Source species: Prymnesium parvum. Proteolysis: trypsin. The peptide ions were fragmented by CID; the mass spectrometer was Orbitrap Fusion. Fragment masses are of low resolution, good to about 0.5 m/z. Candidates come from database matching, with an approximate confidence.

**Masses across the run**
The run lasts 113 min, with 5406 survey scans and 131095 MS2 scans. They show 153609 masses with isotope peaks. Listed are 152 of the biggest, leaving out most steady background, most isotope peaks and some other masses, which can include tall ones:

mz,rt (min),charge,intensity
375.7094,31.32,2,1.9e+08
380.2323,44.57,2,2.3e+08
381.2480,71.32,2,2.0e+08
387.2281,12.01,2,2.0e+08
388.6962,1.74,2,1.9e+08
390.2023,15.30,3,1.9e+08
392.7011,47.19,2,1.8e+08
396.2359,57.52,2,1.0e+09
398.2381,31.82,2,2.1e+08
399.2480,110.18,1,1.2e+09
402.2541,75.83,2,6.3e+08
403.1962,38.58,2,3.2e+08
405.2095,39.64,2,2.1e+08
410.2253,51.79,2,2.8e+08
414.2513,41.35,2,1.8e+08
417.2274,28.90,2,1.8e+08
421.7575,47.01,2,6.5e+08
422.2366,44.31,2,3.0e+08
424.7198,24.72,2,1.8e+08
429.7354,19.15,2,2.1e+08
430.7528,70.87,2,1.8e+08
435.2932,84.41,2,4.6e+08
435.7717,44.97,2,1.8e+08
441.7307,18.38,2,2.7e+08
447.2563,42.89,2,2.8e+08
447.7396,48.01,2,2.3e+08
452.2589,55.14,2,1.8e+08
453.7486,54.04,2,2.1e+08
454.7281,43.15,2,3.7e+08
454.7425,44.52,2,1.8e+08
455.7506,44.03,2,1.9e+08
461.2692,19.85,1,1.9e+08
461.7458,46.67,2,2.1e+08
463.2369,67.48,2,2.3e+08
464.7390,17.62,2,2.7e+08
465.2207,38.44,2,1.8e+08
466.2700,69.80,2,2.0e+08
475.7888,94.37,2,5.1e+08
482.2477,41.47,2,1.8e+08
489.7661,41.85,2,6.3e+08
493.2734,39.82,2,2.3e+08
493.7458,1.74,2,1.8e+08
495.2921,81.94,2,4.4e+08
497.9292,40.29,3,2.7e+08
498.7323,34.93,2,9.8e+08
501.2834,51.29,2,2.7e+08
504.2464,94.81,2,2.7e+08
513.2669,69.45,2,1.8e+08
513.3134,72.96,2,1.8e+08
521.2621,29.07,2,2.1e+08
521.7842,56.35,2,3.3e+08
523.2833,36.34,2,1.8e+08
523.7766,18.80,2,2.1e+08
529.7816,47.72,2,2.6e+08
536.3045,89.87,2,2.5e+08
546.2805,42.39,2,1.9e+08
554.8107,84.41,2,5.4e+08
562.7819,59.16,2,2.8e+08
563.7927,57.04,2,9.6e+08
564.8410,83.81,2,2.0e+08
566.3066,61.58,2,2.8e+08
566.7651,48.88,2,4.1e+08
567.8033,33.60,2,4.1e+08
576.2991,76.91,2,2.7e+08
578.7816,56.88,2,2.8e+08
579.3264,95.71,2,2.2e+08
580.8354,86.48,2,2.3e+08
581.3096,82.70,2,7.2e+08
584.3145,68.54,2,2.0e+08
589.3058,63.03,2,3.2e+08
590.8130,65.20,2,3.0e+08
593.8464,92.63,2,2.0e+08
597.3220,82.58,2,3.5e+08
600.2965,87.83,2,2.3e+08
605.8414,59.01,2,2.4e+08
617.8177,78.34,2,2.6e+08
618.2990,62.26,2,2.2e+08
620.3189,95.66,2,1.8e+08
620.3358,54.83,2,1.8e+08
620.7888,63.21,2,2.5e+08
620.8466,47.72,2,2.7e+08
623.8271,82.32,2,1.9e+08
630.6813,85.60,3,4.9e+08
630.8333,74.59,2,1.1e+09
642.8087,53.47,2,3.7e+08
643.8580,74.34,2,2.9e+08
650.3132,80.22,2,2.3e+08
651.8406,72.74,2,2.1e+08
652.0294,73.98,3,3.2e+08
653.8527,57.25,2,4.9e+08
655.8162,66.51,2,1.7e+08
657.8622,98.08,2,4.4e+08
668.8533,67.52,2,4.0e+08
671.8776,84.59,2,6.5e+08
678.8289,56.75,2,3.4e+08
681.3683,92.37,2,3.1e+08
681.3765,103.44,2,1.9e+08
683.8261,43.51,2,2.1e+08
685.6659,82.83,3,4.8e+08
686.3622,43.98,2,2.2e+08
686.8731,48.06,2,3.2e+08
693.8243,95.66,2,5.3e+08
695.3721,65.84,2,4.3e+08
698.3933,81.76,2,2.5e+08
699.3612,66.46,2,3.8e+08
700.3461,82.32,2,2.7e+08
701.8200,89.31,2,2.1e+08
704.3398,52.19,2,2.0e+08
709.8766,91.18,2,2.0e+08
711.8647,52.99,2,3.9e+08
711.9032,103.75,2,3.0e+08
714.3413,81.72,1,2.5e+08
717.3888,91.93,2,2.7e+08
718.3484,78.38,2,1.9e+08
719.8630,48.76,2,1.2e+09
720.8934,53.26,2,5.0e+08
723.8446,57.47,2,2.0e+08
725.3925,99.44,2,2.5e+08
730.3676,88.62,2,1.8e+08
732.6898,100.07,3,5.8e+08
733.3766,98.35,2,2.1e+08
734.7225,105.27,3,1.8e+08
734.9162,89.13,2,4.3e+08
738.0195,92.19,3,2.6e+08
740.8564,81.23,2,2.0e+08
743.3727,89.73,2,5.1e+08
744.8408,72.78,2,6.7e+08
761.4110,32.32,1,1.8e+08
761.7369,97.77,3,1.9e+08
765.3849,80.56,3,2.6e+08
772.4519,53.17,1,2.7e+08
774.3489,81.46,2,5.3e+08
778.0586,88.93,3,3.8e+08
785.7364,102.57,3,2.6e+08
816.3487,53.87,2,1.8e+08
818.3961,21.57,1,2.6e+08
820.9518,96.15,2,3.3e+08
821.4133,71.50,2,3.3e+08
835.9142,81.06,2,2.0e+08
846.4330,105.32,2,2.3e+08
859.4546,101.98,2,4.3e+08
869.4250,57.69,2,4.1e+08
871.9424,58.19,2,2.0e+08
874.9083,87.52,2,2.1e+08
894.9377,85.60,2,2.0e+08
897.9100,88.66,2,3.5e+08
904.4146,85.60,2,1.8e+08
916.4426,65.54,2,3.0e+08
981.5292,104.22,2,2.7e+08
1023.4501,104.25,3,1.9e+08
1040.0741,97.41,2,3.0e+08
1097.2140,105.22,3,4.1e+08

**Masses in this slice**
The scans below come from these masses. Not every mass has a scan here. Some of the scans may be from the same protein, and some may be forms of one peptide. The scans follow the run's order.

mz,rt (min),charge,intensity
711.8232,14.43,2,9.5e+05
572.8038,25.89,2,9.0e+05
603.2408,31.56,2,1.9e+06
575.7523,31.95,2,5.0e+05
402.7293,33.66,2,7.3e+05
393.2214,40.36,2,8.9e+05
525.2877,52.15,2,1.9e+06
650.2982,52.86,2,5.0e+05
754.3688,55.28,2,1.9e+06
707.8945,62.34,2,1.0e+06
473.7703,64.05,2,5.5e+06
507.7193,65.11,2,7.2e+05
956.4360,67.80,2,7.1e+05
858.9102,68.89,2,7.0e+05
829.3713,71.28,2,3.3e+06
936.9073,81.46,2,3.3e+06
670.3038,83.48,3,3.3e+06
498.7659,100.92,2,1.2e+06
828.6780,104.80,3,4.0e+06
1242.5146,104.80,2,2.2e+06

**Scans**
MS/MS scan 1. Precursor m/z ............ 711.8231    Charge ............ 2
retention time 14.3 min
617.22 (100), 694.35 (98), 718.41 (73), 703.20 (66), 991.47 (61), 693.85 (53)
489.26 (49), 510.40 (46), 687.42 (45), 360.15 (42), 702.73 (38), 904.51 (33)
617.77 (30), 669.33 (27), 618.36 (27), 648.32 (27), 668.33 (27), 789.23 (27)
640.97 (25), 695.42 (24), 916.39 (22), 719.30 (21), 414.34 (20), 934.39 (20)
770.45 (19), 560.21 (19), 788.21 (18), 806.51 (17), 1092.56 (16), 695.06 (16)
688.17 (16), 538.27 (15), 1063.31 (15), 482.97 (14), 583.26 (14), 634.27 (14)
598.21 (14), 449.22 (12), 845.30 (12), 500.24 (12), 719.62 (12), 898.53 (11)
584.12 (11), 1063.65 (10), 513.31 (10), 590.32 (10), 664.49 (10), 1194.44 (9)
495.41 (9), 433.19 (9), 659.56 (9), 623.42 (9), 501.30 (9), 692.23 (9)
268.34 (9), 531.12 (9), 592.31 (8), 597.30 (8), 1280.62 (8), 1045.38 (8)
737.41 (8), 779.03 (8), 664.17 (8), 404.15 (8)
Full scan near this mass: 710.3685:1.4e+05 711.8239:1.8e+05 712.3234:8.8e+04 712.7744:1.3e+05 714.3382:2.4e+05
Peptide call: AASTTSDATGAEGQR (almost certain, 99%)
Protein: CNNM transmembrane domain-containing protein (AB1Y20_000579, A0AB34K8Y1)
Assignments: 360.15 y3, 404.15 a5, 414.34 b5-H2O, 489.26 y4, 560.21 y5, 597.30 y12^2, 617.22 y6, 634.27 b7, 640.97 y13^2, 703.20 prec-H2O^2, 718.41 y7, 719.30 y7 13C, 789.23 y8, 806.51 b9, 845.30 b10-H2O, 904.51 y9, 916.39 b11-H2O, 934.39 b11, 991.47 y10, 1045.38 b12-H2O, 1063.31 b12, 1092.56 y11, 1280.62 y13

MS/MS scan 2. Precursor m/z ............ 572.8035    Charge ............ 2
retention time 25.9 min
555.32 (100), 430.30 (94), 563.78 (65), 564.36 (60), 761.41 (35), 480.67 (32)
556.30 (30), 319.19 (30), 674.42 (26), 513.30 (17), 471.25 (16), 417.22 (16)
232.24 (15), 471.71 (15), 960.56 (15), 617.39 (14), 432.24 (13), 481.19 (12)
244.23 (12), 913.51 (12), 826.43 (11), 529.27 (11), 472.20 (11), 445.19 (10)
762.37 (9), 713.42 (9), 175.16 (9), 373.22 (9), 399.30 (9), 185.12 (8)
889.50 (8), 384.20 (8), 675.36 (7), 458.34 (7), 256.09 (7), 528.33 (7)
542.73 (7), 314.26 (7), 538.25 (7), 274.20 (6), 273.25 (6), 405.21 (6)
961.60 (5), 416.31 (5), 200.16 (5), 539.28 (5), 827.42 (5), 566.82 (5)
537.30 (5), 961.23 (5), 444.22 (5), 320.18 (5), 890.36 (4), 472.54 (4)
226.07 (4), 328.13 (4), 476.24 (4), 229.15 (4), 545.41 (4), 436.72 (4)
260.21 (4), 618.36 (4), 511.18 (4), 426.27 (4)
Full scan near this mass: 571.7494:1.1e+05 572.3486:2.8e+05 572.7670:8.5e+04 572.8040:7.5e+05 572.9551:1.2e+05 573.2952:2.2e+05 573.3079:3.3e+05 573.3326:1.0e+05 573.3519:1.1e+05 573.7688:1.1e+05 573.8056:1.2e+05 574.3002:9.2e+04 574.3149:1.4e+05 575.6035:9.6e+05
Peptide call: AIAQSGGQLSGR (almost certain, 99%)
Protein: RRM domain-containing protein (AB1Y20_007904, A0AB34IV74)
Assignments: 175.16 y1, 185.12 b2, 232.24 y2, 256.09 b3, 319.19 y3, 384.20 b4, 432.24 y4, 445.19 y9^2, 471.25 b5, 480.67 y10^2, 528.33 b6, 537.30 y11^2, 563.78 prec-H2O^2, 617.39 y6, 618.36 y6 13C, 674.42 y7, 675.36 y7 13C, 713.42 b8, 761.41 y8, 762.37 y8 13C, 826.43 b9, 827.42 b9 13C, 889.50 y9, 890.36 y9 13C, 913.51 b10, 960.56 y10

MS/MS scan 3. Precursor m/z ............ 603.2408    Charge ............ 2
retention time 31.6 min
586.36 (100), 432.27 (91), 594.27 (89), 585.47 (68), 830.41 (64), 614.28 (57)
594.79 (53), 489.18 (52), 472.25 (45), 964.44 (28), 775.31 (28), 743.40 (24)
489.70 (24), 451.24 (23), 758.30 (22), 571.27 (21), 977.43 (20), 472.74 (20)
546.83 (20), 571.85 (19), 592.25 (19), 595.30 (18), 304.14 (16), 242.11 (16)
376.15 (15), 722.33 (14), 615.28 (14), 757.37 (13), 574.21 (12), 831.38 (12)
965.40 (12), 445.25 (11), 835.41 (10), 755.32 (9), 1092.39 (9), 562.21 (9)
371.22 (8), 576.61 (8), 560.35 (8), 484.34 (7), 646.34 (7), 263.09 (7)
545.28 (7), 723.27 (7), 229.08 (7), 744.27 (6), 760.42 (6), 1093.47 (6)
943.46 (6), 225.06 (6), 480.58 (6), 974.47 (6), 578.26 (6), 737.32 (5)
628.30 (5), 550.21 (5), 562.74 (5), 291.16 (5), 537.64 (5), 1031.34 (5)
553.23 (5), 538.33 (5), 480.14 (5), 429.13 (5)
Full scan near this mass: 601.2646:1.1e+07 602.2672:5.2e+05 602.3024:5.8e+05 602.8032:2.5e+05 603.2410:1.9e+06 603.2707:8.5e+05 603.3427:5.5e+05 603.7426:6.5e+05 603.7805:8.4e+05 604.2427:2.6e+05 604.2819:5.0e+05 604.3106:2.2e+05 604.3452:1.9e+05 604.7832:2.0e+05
Peptide call: no peptide assigned

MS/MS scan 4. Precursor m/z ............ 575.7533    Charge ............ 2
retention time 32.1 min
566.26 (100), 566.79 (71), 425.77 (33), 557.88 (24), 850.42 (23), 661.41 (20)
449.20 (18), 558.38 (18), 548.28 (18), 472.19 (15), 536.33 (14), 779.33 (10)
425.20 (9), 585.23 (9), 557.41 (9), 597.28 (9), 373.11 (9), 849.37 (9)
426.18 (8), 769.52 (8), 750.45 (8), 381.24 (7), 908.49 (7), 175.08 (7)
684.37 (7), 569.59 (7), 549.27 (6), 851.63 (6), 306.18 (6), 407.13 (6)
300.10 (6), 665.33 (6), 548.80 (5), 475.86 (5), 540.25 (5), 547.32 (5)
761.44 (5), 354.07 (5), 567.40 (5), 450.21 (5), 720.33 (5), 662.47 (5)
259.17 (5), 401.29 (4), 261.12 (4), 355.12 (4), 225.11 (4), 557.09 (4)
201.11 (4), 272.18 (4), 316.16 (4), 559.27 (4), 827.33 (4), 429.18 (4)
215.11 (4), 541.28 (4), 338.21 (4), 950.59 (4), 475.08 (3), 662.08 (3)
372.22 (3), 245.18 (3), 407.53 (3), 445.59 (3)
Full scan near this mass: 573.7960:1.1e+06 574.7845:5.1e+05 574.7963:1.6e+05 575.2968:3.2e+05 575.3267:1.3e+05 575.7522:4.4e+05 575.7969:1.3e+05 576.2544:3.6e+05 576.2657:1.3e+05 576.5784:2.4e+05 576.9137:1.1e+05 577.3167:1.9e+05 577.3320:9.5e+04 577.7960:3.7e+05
Peptide call: ELENEETMR (almost certain, 99%)
Protein: Calcineurin-like phosphoesterase domain-containing protein (AB1Y20_015091, A0AB34JZD4)
Assignments: 175.08 y1, 215.11 a2, 225.11 b2-H2O, 306.18 y2, 354.07 b3-H2O, 372.22 b3, 407.13 y3, 536.33 y4, 566.26 prec-H2O^2, 597.28 b5-H2O, 665.33 y5, 761.44 y6-H2O, 779.33 y6, 827.33 b7-H2O, 908.49 y7

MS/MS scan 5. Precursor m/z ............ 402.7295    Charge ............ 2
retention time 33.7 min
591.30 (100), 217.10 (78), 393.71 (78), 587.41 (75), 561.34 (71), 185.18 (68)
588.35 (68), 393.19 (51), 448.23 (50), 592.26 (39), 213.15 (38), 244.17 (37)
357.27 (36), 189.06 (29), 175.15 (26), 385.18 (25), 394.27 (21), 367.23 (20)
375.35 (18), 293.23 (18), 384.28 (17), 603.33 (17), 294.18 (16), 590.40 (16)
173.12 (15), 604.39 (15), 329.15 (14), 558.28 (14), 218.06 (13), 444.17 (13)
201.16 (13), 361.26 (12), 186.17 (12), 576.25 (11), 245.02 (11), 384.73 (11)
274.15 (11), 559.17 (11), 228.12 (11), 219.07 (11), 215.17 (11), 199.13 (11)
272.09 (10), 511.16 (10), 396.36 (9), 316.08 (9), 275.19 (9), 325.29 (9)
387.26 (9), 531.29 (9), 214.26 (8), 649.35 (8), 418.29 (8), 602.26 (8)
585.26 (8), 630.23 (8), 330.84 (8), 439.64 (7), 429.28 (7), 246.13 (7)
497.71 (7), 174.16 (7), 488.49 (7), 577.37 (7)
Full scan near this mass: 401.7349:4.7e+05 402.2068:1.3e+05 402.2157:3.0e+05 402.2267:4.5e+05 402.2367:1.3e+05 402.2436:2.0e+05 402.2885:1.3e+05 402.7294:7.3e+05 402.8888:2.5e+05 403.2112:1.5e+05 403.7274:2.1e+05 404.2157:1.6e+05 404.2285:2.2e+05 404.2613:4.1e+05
Peptide call: SGVLSSVR (almost certain, 99%)
Protein: RRM domain-containing protein (AB1Y20_007904, A0AB34IV74)
Assignments: 175.15 y1, 244.17 b3, 274.15 y2, 330.84 y6^2, 357.27 b4, 361.26 y3, 393.71 prec-H2O^2, 448.23 y4, 531.29 b6, 561.34 y5, 630.23 b7

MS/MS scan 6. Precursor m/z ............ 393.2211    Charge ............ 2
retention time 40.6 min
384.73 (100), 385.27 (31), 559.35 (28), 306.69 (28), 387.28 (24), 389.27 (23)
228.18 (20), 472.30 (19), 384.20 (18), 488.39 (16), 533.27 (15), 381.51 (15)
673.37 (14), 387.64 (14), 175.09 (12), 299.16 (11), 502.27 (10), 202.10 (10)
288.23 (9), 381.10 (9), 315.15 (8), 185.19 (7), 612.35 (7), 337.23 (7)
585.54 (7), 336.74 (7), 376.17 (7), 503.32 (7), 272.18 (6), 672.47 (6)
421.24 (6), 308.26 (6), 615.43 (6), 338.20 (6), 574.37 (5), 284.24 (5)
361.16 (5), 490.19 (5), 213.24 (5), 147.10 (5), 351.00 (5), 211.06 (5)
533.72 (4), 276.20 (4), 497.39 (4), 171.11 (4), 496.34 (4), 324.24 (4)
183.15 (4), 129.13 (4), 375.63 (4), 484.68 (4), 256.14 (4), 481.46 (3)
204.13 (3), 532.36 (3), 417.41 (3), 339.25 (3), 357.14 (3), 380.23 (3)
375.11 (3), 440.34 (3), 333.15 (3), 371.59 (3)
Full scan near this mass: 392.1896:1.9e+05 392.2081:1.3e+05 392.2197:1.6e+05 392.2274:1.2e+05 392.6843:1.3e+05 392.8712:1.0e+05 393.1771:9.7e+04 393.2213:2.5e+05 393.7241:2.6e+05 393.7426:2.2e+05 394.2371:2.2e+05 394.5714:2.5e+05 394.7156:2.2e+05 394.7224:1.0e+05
Peptide call: IGIPEEK (highly likely, 95%)
Protein: leucine--tRNA ligase (AB1Y20_009959, A0AB34K324)
Assignments: 129.13 y1-H2O, 147.10 y1, 171.11 b2, 256.14 a3, 276.20 y2, 284.24 b3, 381.51 b4, 384.20 prec-H2O^2, 387.28 y3-H2O, 502.27 y4, 615.43 y5, 672.47 y6

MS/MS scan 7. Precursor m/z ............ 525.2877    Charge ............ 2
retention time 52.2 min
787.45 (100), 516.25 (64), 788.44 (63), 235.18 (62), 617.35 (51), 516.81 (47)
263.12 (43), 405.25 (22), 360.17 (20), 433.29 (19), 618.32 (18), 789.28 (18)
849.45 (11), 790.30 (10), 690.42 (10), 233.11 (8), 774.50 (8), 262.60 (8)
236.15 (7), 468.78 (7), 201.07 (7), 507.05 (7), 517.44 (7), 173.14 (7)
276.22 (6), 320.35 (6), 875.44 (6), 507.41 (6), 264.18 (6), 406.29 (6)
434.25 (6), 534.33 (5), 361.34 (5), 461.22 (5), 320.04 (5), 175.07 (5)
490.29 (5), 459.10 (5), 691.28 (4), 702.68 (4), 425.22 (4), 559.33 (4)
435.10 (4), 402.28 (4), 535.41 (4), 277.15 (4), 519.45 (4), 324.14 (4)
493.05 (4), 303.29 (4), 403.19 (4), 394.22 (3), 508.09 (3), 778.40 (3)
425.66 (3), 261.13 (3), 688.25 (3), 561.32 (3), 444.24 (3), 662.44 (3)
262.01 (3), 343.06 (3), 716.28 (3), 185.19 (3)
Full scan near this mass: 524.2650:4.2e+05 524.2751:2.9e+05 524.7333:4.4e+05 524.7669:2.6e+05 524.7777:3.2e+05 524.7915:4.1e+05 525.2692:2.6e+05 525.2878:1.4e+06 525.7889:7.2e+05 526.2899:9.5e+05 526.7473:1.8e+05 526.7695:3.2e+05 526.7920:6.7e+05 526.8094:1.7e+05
Peptide call: YVGLTGVGQR (almost certain, 99%)
Protein: NADP-dependent oxidoreductase domain-containing protein (AB1Y20_006314, A0AB34J1X5)
Assignments: 175.07 y1, 235.18 a2, 263.12 b2, 303.29 y2, 360.17 y3, 361.34 y3 13C, 405.25 a4, 433.29 b4, 434.25 b4 13C, 534.33 b5, 617.35 y6, 618.32 y6 13C, 662.44 a7, 690.42 b7, 691.28 b7 13C, 787.45 y8, 788.44 y8 13C, 875.44 b9

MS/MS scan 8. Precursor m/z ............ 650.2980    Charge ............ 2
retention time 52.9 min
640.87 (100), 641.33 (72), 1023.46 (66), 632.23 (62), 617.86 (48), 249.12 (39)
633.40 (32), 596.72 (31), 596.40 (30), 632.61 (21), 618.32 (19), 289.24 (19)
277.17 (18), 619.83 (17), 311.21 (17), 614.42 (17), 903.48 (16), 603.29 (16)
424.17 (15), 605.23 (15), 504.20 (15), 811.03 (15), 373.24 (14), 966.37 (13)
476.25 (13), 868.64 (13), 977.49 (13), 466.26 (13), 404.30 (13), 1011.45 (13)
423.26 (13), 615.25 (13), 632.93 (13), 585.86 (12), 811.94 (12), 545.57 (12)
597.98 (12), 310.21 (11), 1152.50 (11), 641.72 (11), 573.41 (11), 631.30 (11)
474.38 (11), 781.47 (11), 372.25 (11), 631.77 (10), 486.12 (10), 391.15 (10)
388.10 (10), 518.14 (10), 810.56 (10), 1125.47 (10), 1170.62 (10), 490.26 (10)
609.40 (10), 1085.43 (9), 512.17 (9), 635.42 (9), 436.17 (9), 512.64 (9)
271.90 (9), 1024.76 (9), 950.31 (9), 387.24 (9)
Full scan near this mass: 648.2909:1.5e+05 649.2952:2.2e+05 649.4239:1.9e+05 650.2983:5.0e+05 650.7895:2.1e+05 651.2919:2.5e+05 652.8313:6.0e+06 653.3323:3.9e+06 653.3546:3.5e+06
Peptide call: LYGGGAETFDNR (almost certain, 99%)
Protein: RNA polymerase Rpb4/RPC9 core domain-containing protein (AB1Y20_015938, A0AB34K1X1)
Assignments: 249.12 a2, 277.17 b2, 289.24 y2, 373.24 b4-H2O, 387.24 y3-NH3, 391.15 b4, 404.30 y3, 640.87 prec-H2O^2, 781.47 y6, 966.37 y9, 1011.45 b10, 1023.46 y10, 1125.47 b11

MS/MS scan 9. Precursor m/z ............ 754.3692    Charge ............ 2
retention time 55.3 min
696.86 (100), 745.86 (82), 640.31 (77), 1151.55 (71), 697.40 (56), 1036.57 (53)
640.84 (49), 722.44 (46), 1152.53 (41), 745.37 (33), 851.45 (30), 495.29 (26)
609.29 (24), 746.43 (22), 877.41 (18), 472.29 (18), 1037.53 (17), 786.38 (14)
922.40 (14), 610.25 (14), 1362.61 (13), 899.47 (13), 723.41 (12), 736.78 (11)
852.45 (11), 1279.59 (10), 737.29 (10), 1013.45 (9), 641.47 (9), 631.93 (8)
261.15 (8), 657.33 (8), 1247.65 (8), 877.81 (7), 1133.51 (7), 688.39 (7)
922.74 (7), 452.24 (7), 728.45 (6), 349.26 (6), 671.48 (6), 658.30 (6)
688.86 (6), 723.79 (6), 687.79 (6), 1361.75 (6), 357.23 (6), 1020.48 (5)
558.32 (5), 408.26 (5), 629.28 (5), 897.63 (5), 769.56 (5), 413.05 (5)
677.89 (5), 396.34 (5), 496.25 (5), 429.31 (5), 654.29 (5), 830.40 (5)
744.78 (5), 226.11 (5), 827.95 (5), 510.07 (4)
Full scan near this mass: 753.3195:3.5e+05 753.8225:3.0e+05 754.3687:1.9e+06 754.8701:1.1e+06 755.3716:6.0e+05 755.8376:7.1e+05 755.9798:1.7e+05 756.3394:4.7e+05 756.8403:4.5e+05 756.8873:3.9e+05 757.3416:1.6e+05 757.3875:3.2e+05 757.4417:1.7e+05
Peptide call: DIKDNAELNSFNK (almost certain, 99%)
Protein: leucine--tRNA ligase (AB1Y20_009959, A0AB34K324)
Assignments: 261.15 y2, 357.23 b3, 408.26 y3, 472.29 b4, 495.29 y4, 496.25 y4 13C, 558.32 a5, 609.29 y5, 629.28 a6, 640.31 y11^2 or b6-NH3, 657.33 b6, 696.86 y12^2, 722.44 y6, 723.41 y6 13C, 745.86 prec-H2O^2, 786.38 b7, 851.45 y7, 852.45 y7 13C, 899.47 b8, 922.40 y8, 1013.45 b9, 1036.57 y9, 1037.53 y9 13C, 1133.51 y10-H2O, 1151.55 y10, 1152.53 y10 13C, 1247.65 b11, 1279.59 y11, 1361.75 b12

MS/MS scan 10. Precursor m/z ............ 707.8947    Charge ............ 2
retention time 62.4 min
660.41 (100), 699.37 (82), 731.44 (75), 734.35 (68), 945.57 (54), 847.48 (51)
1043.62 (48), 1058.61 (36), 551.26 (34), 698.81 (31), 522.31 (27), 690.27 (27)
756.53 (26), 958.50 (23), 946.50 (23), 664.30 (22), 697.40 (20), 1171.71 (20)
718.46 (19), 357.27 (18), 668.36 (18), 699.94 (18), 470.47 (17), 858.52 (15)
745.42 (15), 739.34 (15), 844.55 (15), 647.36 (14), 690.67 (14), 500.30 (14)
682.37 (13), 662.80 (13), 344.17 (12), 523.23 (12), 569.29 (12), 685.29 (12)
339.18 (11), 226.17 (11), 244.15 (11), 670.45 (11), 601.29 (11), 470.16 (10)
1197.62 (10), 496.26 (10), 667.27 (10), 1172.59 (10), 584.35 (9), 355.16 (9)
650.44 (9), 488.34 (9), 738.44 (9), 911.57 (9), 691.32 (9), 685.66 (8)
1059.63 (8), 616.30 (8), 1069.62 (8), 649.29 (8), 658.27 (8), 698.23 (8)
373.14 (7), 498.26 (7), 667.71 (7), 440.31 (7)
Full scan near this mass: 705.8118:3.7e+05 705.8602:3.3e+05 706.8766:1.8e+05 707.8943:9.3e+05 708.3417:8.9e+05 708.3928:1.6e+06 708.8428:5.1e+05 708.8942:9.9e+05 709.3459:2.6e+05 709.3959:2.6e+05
Peptide call: DKLISLEQAAQAK (almost certain, 99%)
Protein: leucine--tRNA ligase (AB1Y20_009959, A0AB34K324)
Assignments: 226.17 b2-H2O, 244.15 b2, 339.18 b3-H2O, 357.27 b3, 373.14 y7^2, 470.47 b4, 488.34 y5, 616.30 y6, 650.44 y12^2, 670.45 b6, 699.37 prec-H2O^2, 745.42 y7, 858.52 y8, 945.57 y9, 946.50 y9 13C, 1058.61 y10, 1059.63 y10 13C, 1069.62 b10, 1171.71 y11, 1172.59 y11 13C, 1197.62 b11

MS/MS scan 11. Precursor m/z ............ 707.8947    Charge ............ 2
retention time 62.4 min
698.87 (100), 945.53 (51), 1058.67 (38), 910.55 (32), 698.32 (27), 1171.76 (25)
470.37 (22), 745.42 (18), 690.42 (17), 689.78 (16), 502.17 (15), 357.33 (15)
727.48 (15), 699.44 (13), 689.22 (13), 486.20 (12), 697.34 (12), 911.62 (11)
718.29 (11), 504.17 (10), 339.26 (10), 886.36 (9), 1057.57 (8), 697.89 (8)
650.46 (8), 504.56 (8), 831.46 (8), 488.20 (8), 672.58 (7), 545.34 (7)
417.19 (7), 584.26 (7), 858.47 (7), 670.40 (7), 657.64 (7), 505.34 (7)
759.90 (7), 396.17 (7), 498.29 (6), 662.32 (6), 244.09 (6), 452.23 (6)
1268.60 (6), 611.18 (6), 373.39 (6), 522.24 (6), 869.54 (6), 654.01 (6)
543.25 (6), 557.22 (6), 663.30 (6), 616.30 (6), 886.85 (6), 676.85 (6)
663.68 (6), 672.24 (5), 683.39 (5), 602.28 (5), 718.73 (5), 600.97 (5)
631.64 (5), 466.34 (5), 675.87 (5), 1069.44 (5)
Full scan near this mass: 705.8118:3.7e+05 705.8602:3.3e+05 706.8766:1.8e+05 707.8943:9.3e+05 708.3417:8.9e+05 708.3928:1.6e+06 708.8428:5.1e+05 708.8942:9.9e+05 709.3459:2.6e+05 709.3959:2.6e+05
Same precursor as scan 10 and at about the same time. The peaks in common include that scan's y5, y7, y7^2, y8, y9, y10, y11 and y12^2.
Peptide call: DKLISLEQAAQAK (almost certain, 99%)
Protein: leucine--tRNA ligase (AB1Y20_009959, A0AB34K324)
Assignments: 244.09 b2, 339.26 b3-H2O, 357.33 b3, 373.39 y7^2, 417.19 y4, 470.37 b4, 488.20 y5, 650.46 y12^2, 670.40 b6, 698.87 prec-H2O^2, 727.48 y7-H2O, 745.42 y7, 858.47 y8, 910.55 b8-NH3, 911.62 b8-NH3 13C, 945.53 y9, 1058.67 y10, 1171.76 y11

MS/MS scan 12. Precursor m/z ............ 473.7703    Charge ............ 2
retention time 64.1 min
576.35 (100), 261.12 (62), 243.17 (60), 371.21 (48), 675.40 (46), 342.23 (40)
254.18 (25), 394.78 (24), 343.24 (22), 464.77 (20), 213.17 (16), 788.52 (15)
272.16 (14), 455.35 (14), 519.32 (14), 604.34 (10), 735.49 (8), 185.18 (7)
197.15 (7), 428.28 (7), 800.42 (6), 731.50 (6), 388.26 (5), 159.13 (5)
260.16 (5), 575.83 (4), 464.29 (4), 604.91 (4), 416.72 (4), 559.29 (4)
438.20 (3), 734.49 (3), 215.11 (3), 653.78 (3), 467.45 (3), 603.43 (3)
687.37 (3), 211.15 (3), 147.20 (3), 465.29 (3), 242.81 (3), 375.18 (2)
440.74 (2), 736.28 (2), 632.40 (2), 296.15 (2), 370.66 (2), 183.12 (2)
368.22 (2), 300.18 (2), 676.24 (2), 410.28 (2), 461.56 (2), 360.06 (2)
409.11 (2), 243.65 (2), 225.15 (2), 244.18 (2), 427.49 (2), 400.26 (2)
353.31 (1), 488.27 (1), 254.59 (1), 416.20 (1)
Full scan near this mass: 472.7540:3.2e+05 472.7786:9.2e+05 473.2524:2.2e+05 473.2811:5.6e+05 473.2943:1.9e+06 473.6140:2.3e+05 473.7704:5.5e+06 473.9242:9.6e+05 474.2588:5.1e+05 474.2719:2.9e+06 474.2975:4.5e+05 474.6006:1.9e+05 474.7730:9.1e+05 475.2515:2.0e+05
Peptide call: ASLVGMQLK (almost certain, 99%)
Protein: Uncharacterized protein (AB1Y20_017953, A0AB34JLP6)
Assignments: 147.20 y1, 159.13 b2, 243.17 y2-NH3, 254.18 b3-H2O, 260.16 y2, 272.16 b3, 371.21 b4, 388.26 y3, 394.78 y7^2, 428.28 b5, 464.77 prec-H2O^2, 519.32 y4, 576.35 y5, 675.40 y6, 676.24 y6 13C, 687.37 b7, 788.52 y7, 800.42 b8

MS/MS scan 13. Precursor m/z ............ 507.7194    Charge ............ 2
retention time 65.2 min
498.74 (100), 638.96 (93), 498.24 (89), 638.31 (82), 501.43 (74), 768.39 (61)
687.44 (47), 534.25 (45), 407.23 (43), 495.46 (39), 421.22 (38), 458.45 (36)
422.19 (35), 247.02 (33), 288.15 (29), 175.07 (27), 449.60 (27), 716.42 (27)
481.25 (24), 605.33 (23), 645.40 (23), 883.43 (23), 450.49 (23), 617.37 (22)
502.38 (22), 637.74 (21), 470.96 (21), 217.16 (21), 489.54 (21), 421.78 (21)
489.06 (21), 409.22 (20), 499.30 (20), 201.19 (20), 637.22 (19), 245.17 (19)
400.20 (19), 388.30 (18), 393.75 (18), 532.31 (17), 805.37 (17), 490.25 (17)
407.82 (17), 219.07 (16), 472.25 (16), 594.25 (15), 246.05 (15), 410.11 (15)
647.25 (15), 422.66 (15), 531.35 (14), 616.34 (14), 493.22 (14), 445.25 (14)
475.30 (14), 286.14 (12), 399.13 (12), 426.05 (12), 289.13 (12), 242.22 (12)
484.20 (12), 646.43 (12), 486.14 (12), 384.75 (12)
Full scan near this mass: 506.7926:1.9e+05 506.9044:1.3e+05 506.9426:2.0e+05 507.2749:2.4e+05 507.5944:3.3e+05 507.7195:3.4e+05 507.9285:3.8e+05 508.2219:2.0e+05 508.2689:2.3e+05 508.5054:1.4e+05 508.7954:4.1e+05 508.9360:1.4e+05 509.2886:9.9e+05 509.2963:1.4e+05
Peptide call: MDYALMDR (almost certain, 99%)
Protein: CNNM transmembrane domain-containing protein (AB1Y20_000579, A0AB34K8Y1)
Assignments: 175.07 y1, 219.07 a2, 247.02 b2, 384.75 y6^2, 410.11 b3, 421.22 y3, 481.25 b4, 498.74 prec-H2O^2, 534.25 y4, 594.25 b5, 605.33 y5, 768.39 y6, 883.43 y7

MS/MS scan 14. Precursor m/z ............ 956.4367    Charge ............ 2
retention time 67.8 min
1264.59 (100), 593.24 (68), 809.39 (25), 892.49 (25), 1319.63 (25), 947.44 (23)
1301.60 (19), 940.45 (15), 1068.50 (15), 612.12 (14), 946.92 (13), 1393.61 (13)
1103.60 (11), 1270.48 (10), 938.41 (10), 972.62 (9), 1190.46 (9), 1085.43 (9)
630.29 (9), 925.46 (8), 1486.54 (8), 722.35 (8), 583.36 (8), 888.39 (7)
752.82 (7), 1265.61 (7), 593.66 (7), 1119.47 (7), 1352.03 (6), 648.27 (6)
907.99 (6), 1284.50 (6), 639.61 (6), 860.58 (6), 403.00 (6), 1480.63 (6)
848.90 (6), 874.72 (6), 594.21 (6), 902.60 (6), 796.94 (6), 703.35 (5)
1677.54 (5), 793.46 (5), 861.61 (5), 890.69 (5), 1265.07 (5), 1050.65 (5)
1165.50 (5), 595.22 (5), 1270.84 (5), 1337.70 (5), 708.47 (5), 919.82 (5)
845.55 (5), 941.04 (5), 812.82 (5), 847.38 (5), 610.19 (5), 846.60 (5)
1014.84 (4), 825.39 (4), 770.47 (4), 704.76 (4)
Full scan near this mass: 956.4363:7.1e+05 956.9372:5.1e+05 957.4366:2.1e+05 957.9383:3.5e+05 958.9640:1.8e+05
Peptide call: LSSSGSEPVQMSEPSSFR (almost certain, 99%)
Protein: Calcineurin-like phosphoesterase domain-containing protein (AB1Y20_015091, A0AB34JZD4)
Assignments: 593.24 y5, 630.29 b7-H2O, 648.27 b7, 722.35 y6, 809.39 y7, 812.82 y15^2, 940.45 y8, 947.44 prec-H2O^2, 972.62 b10, 1068.50 y9, 1085.43 b11-H2O, 1103.60 b11, 1190.46 b12, 1264.59 y11, 1301.60 b13-H2O, 1319.63 b13, 1393.61 y12, 1480.63 y13

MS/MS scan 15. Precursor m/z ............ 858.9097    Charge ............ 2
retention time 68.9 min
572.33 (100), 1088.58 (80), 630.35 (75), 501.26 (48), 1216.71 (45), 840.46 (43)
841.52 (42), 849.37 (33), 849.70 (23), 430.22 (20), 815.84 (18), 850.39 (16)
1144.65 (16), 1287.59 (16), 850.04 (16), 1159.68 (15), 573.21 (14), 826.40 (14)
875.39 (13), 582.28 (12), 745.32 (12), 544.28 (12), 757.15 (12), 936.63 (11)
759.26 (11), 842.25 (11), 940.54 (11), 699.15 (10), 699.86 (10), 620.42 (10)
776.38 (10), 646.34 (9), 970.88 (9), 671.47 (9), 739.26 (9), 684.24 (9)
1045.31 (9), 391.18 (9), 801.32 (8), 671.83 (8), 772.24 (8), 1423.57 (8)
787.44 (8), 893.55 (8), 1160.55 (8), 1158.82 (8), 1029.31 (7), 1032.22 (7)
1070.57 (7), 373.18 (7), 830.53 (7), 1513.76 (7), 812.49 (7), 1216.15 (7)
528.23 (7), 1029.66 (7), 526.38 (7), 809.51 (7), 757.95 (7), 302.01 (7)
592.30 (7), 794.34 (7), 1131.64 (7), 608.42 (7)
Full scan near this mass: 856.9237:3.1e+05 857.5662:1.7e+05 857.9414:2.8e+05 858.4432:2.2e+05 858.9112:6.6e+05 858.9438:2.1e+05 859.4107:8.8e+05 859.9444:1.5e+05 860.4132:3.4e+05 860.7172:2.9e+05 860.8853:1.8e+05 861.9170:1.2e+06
Peptide call: WDQAKPFEVDAPEGK (almost certain, 98%)
Protein: leucine--tRNA ligase (AB1Y20_009959, A0AB34K324)
Assignments: 302.01 b2, 430.22 b3 or y4, 501.26 b4 or y5, 826.40 y8-H2O, 850.04 prec-H2O^2, 1070.57 y10-H2O, 1088.58 y10, 1216.71 y11, 1287.59 b11 or y12

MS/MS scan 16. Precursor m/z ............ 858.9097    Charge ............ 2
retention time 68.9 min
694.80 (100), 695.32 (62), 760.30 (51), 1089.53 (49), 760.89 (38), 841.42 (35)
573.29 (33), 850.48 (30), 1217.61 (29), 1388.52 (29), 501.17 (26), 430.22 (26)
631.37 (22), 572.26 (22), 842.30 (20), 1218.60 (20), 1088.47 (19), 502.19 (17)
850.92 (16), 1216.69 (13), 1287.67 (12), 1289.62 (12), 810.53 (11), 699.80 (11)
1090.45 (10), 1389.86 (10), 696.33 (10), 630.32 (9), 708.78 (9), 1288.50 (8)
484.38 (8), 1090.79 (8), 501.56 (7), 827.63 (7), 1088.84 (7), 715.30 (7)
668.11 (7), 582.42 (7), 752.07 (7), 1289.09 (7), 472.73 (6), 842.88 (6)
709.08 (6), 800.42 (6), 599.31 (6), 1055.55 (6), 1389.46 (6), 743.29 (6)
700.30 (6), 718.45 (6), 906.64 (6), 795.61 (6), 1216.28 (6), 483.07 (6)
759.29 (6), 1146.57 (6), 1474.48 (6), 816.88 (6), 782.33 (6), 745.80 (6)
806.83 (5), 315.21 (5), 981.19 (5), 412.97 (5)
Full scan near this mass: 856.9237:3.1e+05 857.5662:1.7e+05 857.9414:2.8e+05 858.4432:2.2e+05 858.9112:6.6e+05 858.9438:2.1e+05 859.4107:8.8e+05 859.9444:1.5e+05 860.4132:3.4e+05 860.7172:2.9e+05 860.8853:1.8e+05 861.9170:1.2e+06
Peptide call: WDQAKPFEVDAPEGK (almost certain, 99%)
Protein: leucine--tRNA ligase (AB1Y20_009959, A0AB34K324)
Assignments: 315.21 y3-H2O, 430.22 b3 or y4, 484.38 b4-NH3 or y5-NH3, 501.17 b4 or y5, 599.31 y6-NH3, 708.78 y13^2, 715.30 y7, 1088.47 y10, 1216.69 y11 or b10, 1287.67 y12 or b11

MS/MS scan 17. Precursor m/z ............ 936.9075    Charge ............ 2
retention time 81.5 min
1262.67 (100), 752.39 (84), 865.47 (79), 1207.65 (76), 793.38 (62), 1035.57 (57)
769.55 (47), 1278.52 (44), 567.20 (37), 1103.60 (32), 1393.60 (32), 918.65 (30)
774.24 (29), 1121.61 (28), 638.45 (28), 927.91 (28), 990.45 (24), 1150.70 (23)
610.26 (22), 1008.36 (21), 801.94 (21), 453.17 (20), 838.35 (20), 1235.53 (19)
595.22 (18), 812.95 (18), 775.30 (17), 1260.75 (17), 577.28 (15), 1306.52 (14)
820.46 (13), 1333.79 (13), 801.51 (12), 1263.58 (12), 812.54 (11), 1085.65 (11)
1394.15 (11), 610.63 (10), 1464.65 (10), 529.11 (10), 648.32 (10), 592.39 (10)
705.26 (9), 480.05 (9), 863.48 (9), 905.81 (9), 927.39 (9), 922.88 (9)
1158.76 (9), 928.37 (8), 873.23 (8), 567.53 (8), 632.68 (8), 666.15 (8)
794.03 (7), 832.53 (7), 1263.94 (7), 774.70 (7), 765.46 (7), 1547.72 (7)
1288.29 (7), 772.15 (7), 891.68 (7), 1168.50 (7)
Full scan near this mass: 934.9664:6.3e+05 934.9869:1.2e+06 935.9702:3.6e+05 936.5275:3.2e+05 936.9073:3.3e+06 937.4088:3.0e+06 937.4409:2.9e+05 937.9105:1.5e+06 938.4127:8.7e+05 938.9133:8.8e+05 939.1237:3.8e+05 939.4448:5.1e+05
Peptide call: FTC[Carbamidomethyl]ADAGDGLLNANYDR (almost certain, 99%)
Protein: leucine--tRNA ligase (AB1Y20_009959, A0AB34K324)
Assignments: 453.17 y3, 480.05 b4, 567.20 y4, 577.28 b5-H2O, 595.22 b5, 638.45 y5, 648.32 b6-H2O, 666.15 b6, 705.26 b7-H2O, 752.39 y6, 812.95 y15^2, 820.46 b8-H2O, 838.35 b8, 863.48 y16^2, 865.47 y7, 927.91 prec-H2O^2, 990.45 b10-H2O, 1008.36 b10, 1035.57 y9, 1103.60 b11-H2O, 1121.61 b11, 1150.70 y10, 1207.65 y11, 1235.53 b12, 1278.52 y12, 1306.52 b13, 1393.60 y13, 1464.65 y14

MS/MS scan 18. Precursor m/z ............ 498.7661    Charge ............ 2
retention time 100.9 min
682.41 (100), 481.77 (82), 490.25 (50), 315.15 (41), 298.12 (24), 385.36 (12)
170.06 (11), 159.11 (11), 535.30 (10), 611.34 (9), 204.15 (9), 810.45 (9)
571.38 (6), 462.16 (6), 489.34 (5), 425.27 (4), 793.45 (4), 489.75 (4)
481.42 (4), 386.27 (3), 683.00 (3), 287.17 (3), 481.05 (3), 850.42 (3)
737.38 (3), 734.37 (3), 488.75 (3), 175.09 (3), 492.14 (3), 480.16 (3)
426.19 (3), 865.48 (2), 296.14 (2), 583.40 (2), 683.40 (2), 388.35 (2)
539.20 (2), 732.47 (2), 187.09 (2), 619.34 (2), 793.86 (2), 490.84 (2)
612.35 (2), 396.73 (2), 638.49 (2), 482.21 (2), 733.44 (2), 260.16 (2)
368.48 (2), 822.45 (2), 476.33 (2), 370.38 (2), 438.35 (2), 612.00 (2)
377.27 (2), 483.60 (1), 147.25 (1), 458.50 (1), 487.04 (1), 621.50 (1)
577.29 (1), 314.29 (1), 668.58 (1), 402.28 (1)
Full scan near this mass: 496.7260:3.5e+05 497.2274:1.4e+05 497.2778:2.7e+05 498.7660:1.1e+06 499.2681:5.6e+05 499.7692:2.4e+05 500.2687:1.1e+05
Peptide call: WQFFQLK (almost certain, 99%)
Protein: leucine--tRNA ligase (AB1Y20_009959, A0AB34K324)
Assignments: 287.17 a2, 298.12 b2-NH3, 315.15 b2, 388.35 y3, 462.16 b3, 490.25 prec-H2O^2, 535.30 y4, 682.41 y5, 737.38 b5, 793.45 y6-NH3, 810.45 y6, 850.42 b6

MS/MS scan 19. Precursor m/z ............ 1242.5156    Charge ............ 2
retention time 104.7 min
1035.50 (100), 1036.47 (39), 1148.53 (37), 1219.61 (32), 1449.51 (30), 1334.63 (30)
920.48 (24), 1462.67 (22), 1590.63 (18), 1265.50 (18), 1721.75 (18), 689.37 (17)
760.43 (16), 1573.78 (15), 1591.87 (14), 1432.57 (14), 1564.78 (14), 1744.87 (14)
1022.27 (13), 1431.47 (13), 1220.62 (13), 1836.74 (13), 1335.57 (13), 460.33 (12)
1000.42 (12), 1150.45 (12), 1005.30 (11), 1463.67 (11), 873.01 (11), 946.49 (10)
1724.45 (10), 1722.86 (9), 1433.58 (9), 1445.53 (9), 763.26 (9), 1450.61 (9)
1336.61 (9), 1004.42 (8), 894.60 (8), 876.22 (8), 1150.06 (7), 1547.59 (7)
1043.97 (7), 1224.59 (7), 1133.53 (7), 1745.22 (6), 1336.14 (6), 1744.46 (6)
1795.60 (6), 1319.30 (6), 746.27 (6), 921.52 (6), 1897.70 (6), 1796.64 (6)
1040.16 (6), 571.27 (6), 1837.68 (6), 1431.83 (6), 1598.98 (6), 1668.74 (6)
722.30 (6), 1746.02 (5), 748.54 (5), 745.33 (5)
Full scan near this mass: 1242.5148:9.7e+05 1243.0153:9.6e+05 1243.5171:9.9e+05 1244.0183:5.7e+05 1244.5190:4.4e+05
Peptide call: NADMSEDMQQDAIDC[Carbamidomethyl]ATQALEK (almost certain, 99%)
Protein: Dynein light chain (AB1Y20_005135, A0AB34J5B2)
Assignments: 460.33 y4, 571.27 y5-NH3, 689.37 y6, 745.33 b7-H2O, 746.27 b7-NH3, 760.43 y7, 763.26 b7, 876.22 b8-H2O, 920.48 y8, 921.52 y8 13C, 1004.42 b9-H2O, 1005.30 b9-NH3, 1022.27 b9, 1035.50 y9, 1036.47 y9 13C, 1133.53 b10-NH3, 1148.53 y10, 1150.06 y20^2, 1150.45 b10, 1219.61 y11, 1220.62 y11 13C, 1265.50 b11, 1319.30 b12-NH3, 1334.63 y12, 1335.57 y12 13C, 1431.47 b13-H2O, 1432.57 b13-NH3, 1433.58 b13-NH3 13C, 1449.51 b13, 1450.61 b13 13C, 1462.67 y13, 1463.67 y13 13C, 1547.59 b14-NH3, 1573.78 y14-NH3, 1590.63 y14, 1721.75 y15, 1722.86 y15 13C, 1795.60 b16, 1796.64 b16 13C, 1836.74 y16, 1837.68 y16 13C

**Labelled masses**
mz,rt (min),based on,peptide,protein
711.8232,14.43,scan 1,AASTTSDATGAEGQR,CNNM transmembrane domain-containing protein (A0AB34K8Y1)
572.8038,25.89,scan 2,AIAQSGGQLSGR,RRM domain-containing protein (A0AB34IV74)
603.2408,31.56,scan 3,not assigned,-
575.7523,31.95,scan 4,ELENEETMR,Calcineurin-like phosphoesterase domain-containing protein (A0AB34JZD4)
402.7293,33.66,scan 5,SGVLSSVR,RRM domain-containing protein (A0AB34IV74)
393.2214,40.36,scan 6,IGIPEEK,leucine--tRNA ligase (A0AB34K324)
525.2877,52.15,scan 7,YVGLTGVGQR,NADP-dependent oxidoreductase domain-containing protein (A0AB34J1X5)
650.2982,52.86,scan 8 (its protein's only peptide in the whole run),LYGGGAETFDNR,RNA polymerase Rpb4/RPC9 core domain-containing protein (A0AB34K1X1) (rests on one peptide)
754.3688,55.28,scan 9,DIKDNAELNSFNK,leucine--tRNA ligase (A0AB34K324)
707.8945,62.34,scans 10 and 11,DKLISLEQAAQAK,leucine--tRNA ligase (A0AB34K324)
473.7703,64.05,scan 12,ASLVGMQLK,Uncharacterized protein (A0AB34JLP6)
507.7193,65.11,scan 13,MDYALMDR,CNNM transmembrane domain-containing protein (A0AB34K8Y1)
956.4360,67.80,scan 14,LSSSGSEPVQMSEPSSFR,Calcineurin-like phosphoesterase domain-containing protein (A0AB34JZD4)
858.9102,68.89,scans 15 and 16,WDQAKPFEVDAPEGK,leucine--tRNA ligase (A0AB34K324)
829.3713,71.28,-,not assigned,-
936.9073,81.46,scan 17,FTC[Carbamidomethyl]ADAGDGLLNANYDR,leucine--tRNA ligase (A0AB34K324)
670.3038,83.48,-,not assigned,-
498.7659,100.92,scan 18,WQFFQLK,leucine--tRNA ligase (A0AB34K324)
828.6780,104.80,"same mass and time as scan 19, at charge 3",NADMSEDMQQDAIDC[Carbamidomethyl]ATQALEK,Dynein light chain (A0AB34J5B2)
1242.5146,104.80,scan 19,NADMSEDMQQDAIDC[Carbamidomethyl]ATQALEK,Dynein light chain (A0AB34J5B2)

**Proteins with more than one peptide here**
- Scans 1 and 13: 2 peptides of CNNM transmembrane domain-containing protein (AB1Y20_000579, A0AB34K8Y1). These scans cover residues 283-297 and 387-394 of its 542 residues.
- Scans 2 and 5: 2 peptides of RRM domain-containing protein (AB1Y20_007904, A0AB34IV74). These scans cover residues 97-108 and 123-130 of its 254 residues.
- Scans 4 and 14: 2 peptides of Calcineurin-like phosphoesterase domain-containing protein (AB1Y20_015091, A0AB34JZD4). These scans cover residues 623-640 and 740-748 of its 813 residues.
- Scans 6, 9, 10, 11, 15, 16, 17 and 18: 6 peptides of leucine--tRNA ligase (AB1Y20_009959, A0AB34K324). These scans cover residues 12-39, 321-327, 753-759, 846-862 and 1082-1094 of its 1244 residues.